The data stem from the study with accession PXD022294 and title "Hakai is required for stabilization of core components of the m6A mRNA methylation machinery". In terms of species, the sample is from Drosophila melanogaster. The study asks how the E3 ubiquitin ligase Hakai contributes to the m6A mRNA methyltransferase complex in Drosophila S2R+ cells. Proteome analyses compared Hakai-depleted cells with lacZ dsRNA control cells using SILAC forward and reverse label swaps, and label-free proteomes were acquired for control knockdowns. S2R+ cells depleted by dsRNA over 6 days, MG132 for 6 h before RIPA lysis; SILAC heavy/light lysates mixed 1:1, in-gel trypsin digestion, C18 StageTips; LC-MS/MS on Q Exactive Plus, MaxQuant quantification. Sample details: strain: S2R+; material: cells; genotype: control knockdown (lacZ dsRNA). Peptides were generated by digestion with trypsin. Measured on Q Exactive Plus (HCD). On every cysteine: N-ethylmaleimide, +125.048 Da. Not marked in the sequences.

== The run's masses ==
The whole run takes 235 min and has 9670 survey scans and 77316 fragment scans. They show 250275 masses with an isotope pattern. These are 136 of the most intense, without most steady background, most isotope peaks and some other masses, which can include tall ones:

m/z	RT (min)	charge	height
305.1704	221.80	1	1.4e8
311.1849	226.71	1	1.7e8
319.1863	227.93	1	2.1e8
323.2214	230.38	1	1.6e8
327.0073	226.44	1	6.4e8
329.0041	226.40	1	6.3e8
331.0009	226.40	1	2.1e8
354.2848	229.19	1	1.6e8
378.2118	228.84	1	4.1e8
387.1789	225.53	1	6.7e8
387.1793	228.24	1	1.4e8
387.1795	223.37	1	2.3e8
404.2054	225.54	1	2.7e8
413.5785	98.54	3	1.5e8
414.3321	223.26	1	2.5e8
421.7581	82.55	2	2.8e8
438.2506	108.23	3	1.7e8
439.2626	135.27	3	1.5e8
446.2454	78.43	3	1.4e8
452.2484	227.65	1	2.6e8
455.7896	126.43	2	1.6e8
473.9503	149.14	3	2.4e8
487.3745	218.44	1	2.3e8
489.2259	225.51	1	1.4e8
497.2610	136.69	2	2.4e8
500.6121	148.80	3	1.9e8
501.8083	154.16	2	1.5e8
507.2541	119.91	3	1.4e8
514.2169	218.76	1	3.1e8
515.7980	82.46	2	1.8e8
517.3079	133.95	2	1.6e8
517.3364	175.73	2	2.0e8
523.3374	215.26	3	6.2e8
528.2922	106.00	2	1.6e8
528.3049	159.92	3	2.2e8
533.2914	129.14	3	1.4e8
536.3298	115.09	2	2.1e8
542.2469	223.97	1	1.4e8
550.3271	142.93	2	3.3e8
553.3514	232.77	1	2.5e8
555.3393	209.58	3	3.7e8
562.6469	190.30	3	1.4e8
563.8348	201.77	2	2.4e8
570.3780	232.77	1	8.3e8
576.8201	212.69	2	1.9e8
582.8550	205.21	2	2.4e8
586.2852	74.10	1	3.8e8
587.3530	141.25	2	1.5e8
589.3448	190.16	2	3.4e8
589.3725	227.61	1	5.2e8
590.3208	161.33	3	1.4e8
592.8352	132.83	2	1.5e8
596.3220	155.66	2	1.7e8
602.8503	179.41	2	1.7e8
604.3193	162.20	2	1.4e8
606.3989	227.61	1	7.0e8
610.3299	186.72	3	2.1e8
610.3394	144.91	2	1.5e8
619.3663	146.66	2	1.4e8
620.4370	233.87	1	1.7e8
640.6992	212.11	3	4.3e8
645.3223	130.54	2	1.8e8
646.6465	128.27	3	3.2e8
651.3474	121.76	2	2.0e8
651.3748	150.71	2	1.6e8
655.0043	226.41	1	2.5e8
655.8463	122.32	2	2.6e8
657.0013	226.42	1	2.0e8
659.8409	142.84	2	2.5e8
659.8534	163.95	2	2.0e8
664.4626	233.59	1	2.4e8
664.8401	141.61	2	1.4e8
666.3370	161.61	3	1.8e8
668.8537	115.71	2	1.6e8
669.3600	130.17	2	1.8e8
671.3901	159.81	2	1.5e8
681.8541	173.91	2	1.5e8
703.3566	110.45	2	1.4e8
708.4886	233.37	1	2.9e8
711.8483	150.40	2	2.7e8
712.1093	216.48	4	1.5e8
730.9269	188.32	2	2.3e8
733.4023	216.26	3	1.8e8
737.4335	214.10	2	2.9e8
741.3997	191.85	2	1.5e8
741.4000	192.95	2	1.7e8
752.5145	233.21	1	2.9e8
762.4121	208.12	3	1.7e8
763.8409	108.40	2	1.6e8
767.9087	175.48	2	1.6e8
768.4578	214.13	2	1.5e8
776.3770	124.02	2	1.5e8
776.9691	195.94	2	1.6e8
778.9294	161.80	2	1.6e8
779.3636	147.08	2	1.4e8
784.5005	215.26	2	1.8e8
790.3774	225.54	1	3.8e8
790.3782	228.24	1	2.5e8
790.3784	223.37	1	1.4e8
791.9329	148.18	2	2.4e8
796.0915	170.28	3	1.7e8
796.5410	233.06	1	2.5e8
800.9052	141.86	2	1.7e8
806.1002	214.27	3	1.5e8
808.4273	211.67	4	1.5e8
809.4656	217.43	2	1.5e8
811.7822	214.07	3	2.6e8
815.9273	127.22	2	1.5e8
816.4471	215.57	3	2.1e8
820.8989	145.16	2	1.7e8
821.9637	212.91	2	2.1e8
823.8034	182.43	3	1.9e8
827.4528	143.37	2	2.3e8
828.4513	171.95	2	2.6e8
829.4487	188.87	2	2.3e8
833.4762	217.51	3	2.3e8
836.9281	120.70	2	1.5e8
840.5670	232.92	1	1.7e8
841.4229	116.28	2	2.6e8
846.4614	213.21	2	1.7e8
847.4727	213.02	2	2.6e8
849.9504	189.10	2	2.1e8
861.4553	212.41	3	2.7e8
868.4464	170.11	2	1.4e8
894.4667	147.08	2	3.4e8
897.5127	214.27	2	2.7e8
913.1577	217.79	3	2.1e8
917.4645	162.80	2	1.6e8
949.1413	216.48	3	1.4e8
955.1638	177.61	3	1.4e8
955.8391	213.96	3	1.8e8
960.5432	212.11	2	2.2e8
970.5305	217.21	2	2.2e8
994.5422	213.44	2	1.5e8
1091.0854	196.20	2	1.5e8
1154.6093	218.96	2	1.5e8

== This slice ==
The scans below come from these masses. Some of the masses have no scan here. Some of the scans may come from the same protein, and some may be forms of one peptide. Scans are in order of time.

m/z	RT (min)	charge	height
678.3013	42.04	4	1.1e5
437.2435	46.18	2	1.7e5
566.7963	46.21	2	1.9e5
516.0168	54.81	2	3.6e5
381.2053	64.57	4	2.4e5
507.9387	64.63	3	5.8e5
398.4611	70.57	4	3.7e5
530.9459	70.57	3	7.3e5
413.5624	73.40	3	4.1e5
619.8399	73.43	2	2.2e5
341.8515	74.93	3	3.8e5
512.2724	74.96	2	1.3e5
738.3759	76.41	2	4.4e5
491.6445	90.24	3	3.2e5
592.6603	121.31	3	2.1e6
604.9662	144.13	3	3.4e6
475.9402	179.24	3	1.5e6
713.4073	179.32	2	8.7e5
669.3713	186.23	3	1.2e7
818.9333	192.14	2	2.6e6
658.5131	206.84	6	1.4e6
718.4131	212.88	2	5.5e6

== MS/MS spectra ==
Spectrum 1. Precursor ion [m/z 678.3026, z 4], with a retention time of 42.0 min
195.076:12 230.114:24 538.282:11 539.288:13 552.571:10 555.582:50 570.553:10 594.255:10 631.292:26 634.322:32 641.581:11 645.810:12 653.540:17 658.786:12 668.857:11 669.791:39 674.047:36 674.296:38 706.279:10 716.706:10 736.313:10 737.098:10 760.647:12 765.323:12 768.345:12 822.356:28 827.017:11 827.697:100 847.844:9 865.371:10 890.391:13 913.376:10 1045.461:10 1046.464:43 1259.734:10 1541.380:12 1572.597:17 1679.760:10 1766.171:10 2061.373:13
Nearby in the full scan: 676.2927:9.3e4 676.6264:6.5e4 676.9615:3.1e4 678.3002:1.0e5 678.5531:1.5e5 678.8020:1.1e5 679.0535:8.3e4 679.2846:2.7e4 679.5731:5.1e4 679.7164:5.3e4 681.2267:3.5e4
Assignment: no reliable match

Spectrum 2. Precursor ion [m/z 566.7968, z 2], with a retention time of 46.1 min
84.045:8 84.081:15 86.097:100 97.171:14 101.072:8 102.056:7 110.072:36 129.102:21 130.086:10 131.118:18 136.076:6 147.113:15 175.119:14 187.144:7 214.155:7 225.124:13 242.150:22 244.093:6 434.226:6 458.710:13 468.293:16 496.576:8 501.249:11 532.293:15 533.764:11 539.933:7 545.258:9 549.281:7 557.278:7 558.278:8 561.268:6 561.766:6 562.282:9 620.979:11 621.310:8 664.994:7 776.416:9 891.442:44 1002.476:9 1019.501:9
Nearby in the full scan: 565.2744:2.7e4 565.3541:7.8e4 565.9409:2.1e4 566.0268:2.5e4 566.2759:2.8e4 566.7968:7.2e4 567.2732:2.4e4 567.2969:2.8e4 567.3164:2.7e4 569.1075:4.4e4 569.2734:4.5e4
Assignment: IQDTIQGTEK
Chance of being right: 99%
From: Rho GTPase-activating protein 92B (RhoGAP92B, Q9VDS5)
Fragment matches: 86.097: imm. L/I, 891.442: y8, 242.150: b2, 129.102: y1-H2O, 84.081: imm. K-NH3, 147.113: y1, 225.124: b2-NH3, 501.249: y9-H2O 2+, 130.086: y1-NH3, 776.416: y7, 562.282: y5, 545.258: y5-NH3, 1019.501: y9, 1002.476: y9-NH3, 84.045: imm. E-H2O, 558.278: precursor-NH3 2+, 101.072: imm. Q, 102.056: imm. E, 214.155: a2, 434.226: y4, 244.093: internal-QD

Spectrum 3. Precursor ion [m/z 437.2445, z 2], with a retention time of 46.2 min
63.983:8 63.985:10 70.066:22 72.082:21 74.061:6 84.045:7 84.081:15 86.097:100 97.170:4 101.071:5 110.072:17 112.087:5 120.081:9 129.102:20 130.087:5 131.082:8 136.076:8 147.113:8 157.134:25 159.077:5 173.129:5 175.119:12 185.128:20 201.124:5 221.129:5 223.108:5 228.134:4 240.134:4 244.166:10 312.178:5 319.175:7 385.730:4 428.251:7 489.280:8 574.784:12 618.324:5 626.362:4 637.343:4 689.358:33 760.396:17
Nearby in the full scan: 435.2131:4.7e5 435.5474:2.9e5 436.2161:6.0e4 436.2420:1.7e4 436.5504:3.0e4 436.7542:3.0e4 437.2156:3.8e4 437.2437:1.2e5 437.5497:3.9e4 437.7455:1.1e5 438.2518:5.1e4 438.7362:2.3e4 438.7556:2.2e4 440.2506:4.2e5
Assignment: IAAENLSR
Chance of being right: 99%
From: Rho GTPase-activating protein 92B (RhoGAP92B, Q9VDS5)
Fragment matches: 86.097: imm. L/I, 689.358: y6, 157.134: a2, 185.128: b2, 760.396: y7, 175.119: y1, 489.280: y4, 84.045: imm. E-H2O, 618.324: y5, 173.129: internal-LS-CO, 201.124: internal-LS, 112.087: imm. R-NH3, 228.134: internal-NL

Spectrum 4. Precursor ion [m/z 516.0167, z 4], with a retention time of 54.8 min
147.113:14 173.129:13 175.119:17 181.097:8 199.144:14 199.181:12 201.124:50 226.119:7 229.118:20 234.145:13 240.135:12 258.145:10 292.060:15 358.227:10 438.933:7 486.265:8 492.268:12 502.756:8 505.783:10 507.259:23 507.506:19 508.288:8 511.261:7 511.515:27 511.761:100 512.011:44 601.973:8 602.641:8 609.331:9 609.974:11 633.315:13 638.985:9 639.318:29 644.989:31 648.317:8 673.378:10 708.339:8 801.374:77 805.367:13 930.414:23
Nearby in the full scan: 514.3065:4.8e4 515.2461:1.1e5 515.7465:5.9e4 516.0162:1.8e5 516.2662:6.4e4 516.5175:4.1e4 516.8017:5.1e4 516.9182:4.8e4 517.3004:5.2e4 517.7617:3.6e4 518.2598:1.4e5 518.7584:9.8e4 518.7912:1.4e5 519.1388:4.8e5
Assignment: no reliable match

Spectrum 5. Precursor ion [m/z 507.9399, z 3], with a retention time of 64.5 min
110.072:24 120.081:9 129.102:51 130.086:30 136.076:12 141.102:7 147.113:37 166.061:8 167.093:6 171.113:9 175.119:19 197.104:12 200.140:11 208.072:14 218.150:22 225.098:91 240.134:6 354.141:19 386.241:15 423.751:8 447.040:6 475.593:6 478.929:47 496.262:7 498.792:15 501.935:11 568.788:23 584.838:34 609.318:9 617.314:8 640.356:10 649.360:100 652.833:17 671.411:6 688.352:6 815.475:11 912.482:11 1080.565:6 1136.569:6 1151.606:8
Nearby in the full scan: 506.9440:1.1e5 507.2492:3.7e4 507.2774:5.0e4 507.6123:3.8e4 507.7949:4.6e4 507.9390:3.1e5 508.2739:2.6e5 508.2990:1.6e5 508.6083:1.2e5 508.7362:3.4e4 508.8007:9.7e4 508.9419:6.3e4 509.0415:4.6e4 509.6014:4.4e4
Assignment: SHEAAIRLEEPAAK
Chance of being right: 90%
From: Rho GTPase-activating protein 92B (RhoGAP92B, Q9VDS5)
Fragment matches: 649.360: y12 2+, 225.098: b2, 129.102: y1-H2O, 478.929: y13 3+, 147.113: y1, 584.838: y11 2+, 130.086: y1-NH3, 110.072: imm. H, 568.788: b10 2+, 218.150: y2, 354.141: b3, 652.833: b12 2+, 386.241: y4, 197.104: a2, 200.140: y2-H2O, 501.935: precursor-H2O 3+, 640.356: y12-H2O 2+, 617.314: b11 2+, 1136.569: b10, 688.352: b13 2+, 240.134: internal-PAA

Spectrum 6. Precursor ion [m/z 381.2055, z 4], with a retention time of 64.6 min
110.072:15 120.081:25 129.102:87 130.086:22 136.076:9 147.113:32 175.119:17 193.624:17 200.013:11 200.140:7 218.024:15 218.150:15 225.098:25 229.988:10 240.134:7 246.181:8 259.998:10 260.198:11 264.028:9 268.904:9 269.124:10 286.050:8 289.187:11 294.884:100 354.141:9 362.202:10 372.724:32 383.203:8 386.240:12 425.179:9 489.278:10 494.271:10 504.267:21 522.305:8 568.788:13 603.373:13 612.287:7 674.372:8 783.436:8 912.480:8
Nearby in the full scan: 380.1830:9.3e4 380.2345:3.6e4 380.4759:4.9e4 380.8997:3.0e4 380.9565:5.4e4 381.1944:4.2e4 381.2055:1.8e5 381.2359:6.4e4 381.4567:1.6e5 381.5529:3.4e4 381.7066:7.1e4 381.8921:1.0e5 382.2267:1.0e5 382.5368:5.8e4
The same neutral mass as scan 5, in a different charge state and at about the same time. Recurring here: that scan's b2, b3, b10 2+, y1, y2 and y4.
Assignment: SHEAAIRLEEPAAK
Chance of being right: 99%
From: Rho GTPase-activating protein 92B (RhoGAP92B, Q9VDS5)
Fragment matches: 129.102: y1-H2O, 147.113: y1, 225.098: b2, 130.086: y1-NH3, 504.267: b9 2+, 193.624: y4 2+, 218.150: y2, 110.072: imm. H, 568.788: b10 2+, 386.240: y4, 289.187: y3, 425.179: b4, 354.141: b3, 383.203: b7 2+, 240.134: internal-PAA, 200.140: y2-H2O

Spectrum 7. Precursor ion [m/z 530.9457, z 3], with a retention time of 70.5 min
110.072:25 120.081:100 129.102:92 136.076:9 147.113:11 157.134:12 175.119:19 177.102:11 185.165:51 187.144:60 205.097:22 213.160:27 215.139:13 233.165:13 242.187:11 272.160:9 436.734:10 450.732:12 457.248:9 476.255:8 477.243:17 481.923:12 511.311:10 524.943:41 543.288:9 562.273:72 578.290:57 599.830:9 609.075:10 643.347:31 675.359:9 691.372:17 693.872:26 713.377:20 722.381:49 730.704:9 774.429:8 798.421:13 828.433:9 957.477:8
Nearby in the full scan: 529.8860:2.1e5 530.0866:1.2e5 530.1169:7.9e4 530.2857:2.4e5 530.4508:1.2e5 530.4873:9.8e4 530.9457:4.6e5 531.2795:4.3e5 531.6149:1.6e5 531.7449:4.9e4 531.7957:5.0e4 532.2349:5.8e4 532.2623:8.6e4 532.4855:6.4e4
Assignment: FGTSLKEHLTSTNR
Chance of being right: 99%
From: Rho GTPase-activating protein 92B (RhoGAP92B, Q9VDS5)
Fragment matches: 120.081: imm. F, 187.144: internal-LT-CO, 578.290: y5, 722.381: y13 2+, 524.943: precursor-H2O 3+, 643.347: y11 2+, 693.872: y12 2+, 110.072: imm. H, 205.097: b2, 713.377: y13-H2O 2+, 175.119: y1, 691.372: y6, 477.243: y4, 215.139: internal-LT, 481.923: y13 3+, 450.732: b8 2+, 242.187: internal-LK, 177.102: a2, 599.830: y10 2+, 828.433: y7, 543.288: y9 2+, 957.477: y8

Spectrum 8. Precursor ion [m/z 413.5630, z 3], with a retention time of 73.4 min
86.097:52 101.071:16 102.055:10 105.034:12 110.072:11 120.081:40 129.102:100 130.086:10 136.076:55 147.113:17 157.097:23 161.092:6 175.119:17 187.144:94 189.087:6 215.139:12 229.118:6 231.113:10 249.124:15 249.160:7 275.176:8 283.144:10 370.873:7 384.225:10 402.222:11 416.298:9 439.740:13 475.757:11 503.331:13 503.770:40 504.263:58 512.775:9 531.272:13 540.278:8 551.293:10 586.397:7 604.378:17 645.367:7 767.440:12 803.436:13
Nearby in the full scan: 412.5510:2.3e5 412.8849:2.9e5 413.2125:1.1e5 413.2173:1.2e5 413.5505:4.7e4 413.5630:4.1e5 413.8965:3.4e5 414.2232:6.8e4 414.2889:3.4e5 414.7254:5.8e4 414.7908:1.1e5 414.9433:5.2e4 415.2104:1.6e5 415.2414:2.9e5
Assignment: TLQEYTSLKR
Chance of being right: 99%
From: Rho GTPase-activating protein 92B (RhoGAP92B, Q9VDS5)
Fragment matches: 187.144: a2, 504.263: y8-NH3 2+, 136.076: imm. Y, 86.097: imm. L/I, 503.770: y8-H2O 2+, 175.119: y1, 604.378: y5, 101.071: imm. Q, 503.331: y4, 439.740: y7-H2O 2+, 767.440: y6, 215.139: b2, 102.055: imm. E, 384.225: y6 2+, 512.775: y8 2+, 416.298: y3, 161.092: internal-TS-CO, 189.087: internal-TS

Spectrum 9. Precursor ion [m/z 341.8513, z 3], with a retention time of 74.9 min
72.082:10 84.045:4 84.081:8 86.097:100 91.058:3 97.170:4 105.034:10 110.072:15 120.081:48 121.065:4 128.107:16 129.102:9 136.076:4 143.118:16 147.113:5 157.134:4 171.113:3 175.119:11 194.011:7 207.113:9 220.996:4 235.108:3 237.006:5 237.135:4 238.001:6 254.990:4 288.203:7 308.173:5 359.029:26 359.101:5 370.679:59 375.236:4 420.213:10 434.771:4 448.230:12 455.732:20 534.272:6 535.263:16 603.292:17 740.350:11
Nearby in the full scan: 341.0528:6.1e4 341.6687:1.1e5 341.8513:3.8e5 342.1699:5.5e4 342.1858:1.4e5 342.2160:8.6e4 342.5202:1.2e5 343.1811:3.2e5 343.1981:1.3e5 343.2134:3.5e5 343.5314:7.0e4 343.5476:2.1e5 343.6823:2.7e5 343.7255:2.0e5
Assignment: IAVHCTVR
Chance of being right: 99%
From: Large ribosomal subunit protein uL5 (RpL11, P46222)
Fragment matches: 86.097: imm. L/I, 370.679: y5 2+, 455.732: y7 2+, 603.292: y4, 143.118: internal-AV-CO, 110.072: imm. H, 175.119: y1, 740.350: y5, 72.082: imm. V, 420.213: y6 2+, 308.173: internal-AVH, 157.134: a2, 375.236: y3, 237.135: internal-VH, 171.113: internal-AV

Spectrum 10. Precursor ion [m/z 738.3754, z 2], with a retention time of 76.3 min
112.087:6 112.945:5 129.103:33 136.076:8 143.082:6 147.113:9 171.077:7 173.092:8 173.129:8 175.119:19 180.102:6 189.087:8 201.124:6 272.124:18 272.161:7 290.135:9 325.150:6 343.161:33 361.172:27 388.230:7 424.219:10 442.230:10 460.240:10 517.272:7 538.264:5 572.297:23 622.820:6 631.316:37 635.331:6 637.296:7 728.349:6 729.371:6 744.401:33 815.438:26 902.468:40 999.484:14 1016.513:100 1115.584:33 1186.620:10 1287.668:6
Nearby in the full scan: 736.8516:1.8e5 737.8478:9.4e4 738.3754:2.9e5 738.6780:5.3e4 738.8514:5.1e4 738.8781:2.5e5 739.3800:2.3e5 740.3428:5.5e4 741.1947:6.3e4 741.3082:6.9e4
Assignment: TSTAVNSAINENVR
Chance of being right: 99%
From: Gamma-tubulin complex component (Grip128, Q9VXU8)
Fragment matches: 1016.513: y9, 902.468: y8, 631.316: y5, 343.161: b4-H2O, 1115.584: y10, 744.401: y6, 361.172: b4, 815.438: y7, 175.119: y1, 272.124: b3-H2O, 999.484: y9-NH3, 442.230: b5-H2O, 460.240: b5, 1186.620: y11, 290.135: b3, 189.087: b2, 173.092: internal-TA, 388.230: y3, 517.272: y4, 272.161: internal-TAV, 171.077: b2-H2O, 729.371: precursor-H2O 2+, 635.331: y12-H2O 2+, 112.087: imm. R-NH3, 1287.668: y12

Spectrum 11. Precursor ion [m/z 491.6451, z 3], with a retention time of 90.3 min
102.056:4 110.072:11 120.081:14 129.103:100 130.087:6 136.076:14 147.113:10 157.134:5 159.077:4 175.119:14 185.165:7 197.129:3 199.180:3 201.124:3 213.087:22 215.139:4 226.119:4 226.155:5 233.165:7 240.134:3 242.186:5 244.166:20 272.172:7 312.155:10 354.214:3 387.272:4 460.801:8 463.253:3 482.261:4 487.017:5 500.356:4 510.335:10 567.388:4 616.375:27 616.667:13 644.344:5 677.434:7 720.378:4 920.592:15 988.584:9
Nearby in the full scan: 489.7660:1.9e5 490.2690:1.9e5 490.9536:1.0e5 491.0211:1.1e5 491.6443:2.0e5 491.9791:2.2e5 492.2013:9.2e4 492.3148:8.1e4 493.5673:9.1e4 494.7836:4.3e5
Assignment: LKPDVPQKPLLPK
Chance of being right: 99%
From: Rho GTPase-activating protein 92B (RhoGAP92B, Q9VDS5)
Fragment matches: 129.103: y1-H2O, 616.375: y11 2+, 244.166: y2, 920.592: y8, 147.113: y1, 312.155: internal-PDV, 510.335: y9 2+, 460.801: y8 2+, 677.434: internal-PQKPLL, 130.087: y1-NH3, 242.186: b2, 226.155: y2-H2O, 567.388: y5, 354.214: internal-PQK

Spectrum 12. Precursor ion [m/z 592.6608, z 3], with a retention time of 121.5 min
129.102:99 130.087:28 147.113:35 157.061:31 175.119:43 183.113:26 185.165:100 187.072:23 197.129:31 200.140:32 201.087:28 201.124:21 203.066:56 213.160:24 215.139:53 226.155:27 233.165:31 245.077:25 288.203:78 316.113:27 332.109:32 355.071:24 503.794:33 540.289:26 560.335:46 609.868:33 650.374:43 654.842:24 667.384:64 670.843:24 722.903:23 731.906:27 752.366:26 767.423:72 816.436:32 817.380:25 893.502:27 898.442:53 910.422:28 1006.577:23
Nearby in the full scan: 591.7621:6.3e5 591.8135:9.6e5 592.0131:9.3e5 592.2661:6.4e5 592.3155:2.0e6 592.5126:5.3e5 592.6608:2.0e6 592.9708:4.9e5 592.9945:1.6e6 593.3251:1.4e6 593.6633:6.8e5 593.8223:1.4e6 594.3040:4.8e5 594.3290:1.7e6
Assignment: ELAEDVILDKGPAHIR
Chance of being right: 99%
From: Gamma-tubulin complex component (Grip128, Q9VXU8)
Fragment matches: 288.203: y2, 767.423: y14 2+, 667.384: y12 2+, 215.139: a2, 560.335: y10 2+, 650.374: y6, 175.119: y1, 609.868: y11 2+, 503.794: y9 2+, 731.906: y13 2+, 316.113: internal-AED, 893.502: y8, 1006.577: y9, 722.903: y13-H2O 2+

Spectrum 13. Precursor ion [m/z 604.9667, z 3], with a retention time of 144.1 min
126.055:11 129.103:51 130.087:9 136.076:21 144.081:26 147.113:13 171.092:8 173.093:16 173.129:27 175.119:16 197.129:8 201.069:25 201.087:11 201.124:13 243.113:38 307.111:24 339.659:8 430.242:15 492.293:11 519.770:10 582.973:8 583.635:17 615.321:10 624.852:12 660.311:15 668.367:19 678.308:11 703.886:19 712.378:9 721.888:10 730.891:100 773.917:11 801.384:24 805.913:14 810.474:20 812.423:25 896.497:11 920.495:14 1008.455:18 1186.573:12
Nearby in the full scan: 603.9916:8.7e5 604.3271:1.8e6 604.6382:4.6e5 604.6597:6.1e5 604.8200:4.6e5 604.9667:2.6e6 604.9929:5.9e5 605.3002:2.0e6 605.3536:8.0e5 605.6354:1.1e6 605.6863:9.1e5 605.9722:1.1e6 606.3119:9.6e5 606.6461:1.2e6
Assignment: AEGM(+15.99)ASFGESIKDLAIR via the M+2 peak
Chance of being right: 70%
Close rivals: STQTRSGGGGGGGHARNQK (10%)
From: Gamma-tubulin complex component (Grip128, Q9VXU8), if the peptide is right
Fragment matches under the best match: 703.886: y13 2+, 668.367: y12 2+, 175.119: y1, 173.093: a2, 805.913: y15 2+, 624.852: y11 2+, 201.087: b2, 773.917: y15-CH4SO 2+, 582.973: precursor-CH4SO 3+

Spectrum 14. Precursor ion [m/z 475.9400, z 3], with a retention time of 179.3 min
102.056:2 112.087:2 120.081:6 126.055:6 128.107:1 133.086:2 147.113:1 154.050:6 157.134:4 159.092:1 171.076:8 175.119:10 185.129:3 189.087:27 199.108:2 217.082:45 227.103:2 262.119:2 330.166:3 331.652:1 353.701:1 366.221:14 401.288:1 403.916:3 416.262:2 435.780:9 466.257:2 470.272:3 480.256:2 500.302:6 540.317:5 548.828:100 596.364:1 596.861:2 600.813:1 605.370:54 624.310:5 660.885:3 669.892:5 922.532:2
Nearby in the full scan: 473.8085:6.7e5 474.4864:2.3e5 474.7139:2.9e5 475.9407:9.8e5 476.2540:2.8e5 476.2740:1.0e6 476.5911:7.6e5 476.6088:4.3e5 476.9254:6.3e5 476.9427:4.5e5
Assignment: SELPEALREILR
Chance of being right: 99%
From: Gamma-tubulin complex component (Grip128, Q9VXU8)
Fragment matches: 548.828: y9 2+, 605.370: y10 2+, 217.082: b2, 189.087: a2, 366.221: y9 3+, 175.119: y1, 435.780: y7 2+, 500.302: y8 2+, 540.317: y9-NH3 2+, 669.892: y11 2+, 157.134: internal-AL-CO, 185.129: internal-AL, 403.916: y10 3+, 330.166: b3, 470.272: internal-EALR, 660.885: y11-H2O 2+, 102.056: imm. E, 227.103: internal-PE, 596.861: y10-NH3 2+, 199.108: internal-PE-CO, 112.087: imm. R-NH3, 401.288: y3, 596.364: y10-H2O 2+

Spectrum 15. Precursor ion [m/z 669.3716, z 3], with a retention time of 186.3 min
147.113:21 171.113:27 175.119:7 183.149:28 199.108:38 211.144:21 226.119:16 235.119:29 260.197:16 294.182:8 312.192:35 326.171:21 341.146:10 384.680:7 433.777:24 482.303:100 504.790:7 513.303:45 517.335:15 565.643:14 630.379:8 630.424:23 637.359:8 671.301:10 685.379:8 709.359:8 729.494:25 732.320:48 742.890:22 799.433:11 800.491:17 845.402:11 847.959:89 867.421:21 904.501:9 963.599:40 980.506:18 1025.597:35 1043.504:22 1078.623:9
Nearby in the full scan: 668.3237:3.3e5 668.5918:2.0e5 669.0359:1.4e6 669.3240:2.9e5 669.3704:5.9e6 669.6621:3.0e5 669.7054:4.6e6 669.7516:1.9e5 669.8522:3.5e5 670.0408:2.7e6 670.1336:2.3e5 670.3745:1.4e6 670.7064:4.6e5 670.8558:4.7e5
Assignment: TPLPLDYQDPHVIGSILK
Chance of being right: 99%
From: Rho GTPase-activating protein 92B (RhoGAP92B, Q9VDS5)
Fragment matches: 482.303: y9 2+, 847.959: y15 2+, 732.320: internal-PLDYQD, 963.599: y9, 199.108: b2, 312.192: b3, 235.119: internal-PH, 183.149: internal-PL-CO, 171.113: a2, 729.494: y7, 433.777: y8 2+, 630.424: y6, 1043.504: b9, 742.890: y13 2+, 211.144: internal-PL, 147.113: y1, 326.171: internal-PLD, 260.197: y2, 517.335: y5, 565.643: y15 3+, 799.433: y14 2+, 341.146: internal-QDP, 904.501: y16 2+, 1078.623: y10, 685.379: y12 2+, 637.359: b6, 294.182: b3-H2O

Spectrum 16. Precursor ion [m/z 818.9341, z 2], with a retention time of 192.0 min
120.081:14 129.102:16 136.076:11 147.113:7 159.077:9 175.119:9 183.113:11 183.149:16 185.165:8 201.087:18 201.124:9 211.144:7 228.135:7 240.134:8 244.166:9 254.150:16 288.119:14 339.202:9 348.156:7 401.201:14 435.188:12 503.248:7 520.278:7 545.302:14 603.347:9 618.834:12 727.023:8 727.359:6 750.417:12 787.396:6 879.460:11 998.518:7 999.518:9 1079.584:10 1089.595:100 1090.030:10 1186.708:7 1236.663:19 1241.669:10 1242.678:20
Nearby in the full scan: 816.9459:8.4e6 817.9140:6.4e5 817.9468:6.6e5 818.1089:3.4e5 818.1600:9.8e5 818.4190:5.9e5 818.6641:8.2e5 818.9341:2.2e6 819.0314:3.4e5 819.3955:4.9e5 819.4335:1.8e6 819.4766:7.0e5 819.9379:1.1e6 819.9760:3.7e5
Assignment: LSAEFPLEFGVNSVK
Chance of being right: 99%
From: ADP-ribosylarginine hydrolase CG2909 (CG2909, Q9W2W5)
Fragment matches: 1089.595: y10, 1236.663: y11, 201.087: internal-AE, 254.150: b3-H2O, 129.102: y1-H2O, 183.149: internal-PL-CO, 120.081: imm. F, 401.201: b4, 288.119: internal-SAE, 545.302: y10 2+, 435.188: internal-SAEF, 750.417: y7, 618.834: y11 2+, 183.113: b2-H2O, 879.460: y8, 244.166: a3, 201.124: b2, 603.347: y6, 159.077: internal-SA, 147.113: y1, 211.144: internal-PL, 348.156: internal-AEF

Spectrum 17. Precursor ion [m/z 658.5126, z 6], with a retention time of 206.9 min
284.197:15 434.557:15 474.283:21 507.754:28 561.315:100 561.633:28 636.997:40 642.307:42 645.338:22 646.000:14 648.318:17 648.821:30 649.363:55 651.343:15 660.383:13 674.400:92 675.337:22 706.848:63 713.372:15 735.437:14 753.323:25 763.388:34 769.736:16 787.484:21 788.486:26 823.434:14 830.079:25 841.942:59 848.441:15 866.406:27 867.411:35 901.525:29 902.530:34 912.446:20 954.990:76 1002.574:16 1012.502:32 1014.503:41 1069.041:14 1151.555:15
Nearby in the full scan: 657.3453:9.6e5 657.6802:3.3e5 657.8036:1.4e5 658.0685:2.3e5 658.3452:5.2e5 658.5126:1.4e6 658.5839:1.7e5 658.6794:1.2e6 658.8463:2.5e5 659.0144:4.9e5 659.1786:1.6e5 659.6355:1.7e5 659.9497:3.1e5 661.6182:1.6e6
Assignment: no reliable match
Some peaks fit a peptide that may have been co-isolated: KM(+15.99)QYEGLTTNLLSWIR (3+, m/z 657.01): 474.283: y3, 561.315: y4, 674.400: y5, 753.323: b6, 787.484: y6, 866.406: b7, 901.525: y7, 1002.574: y8

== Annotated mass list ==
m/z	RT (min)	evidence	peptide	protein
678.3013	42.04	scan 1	unknown	-
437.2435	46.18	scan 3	IAAENLSR	RhoGAP92B
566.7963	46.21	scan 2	IQDTIQGTEK	RhoGAP92B
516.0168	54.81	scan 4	unknown	-
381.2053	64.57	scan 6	SHEAAIRLEEPAAK	RhoGAP92B
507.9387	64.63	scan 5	SHEAAIRLEEPAAK	RhoGAP92B
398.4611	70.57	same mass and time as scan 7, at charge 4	FGTSLKEHLTSTNR	RhoGAP92B
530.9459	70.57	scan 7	FGTSLKEHLTSTNR	RhoGAP92B
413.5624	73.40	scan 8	TLQEYTSLKR	RhoGAP92B
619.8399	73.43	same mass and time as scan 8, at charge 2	TLQEYTSLKR	RhoGAP92B
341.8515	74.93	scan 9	IAVHCTVR	RpL11
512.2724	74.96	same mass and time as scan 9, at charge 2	IAVHCTVR	RpL11
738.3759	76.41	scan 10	TSTAVNSAINENVR	Grip128
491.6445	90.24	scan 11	LKPDVPQKPLLPK	RhoGAP92B
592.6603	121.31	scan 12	ELAEDVILDKGPAHIR	Grip128
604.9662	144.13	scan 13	AEGM(+15.99)ASFGESIKDLAIR via the M+2 peak (uncertain)	Grip128, if the peptide is right
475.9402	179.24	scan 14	SELPEALREILR	Grip128
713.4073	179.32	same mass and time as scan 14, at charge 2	SELPEALREILR	Grip128
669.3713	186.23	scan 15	TPLPLDYQDPHVIGSILK	RhoGAP92B
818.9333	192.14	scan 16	LSAEFPLEFGVNSVK	CG2909
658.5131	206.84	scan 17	unknown	-
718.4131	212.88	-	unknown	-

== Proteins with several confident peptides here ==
- Scans 2, 3, 5, 6, 7, 8, 11 and 15: 7 peptides of Rho GTPase-activating protein 92B (RhoGAP92B, Q9VDS5). These scans cover residues 10-17, 149-172, 237-246, 249-262, 309-326 and 609-621 of its 740 residues.
- Scans 10, 12 and 14: 3 peptides of Gamma-tubulin complex component (Grip128, Q9VXU8). These scans cover residues 17-30, 503-518 and 744-755 of its 1092 residues. Scan 13 may belong here too.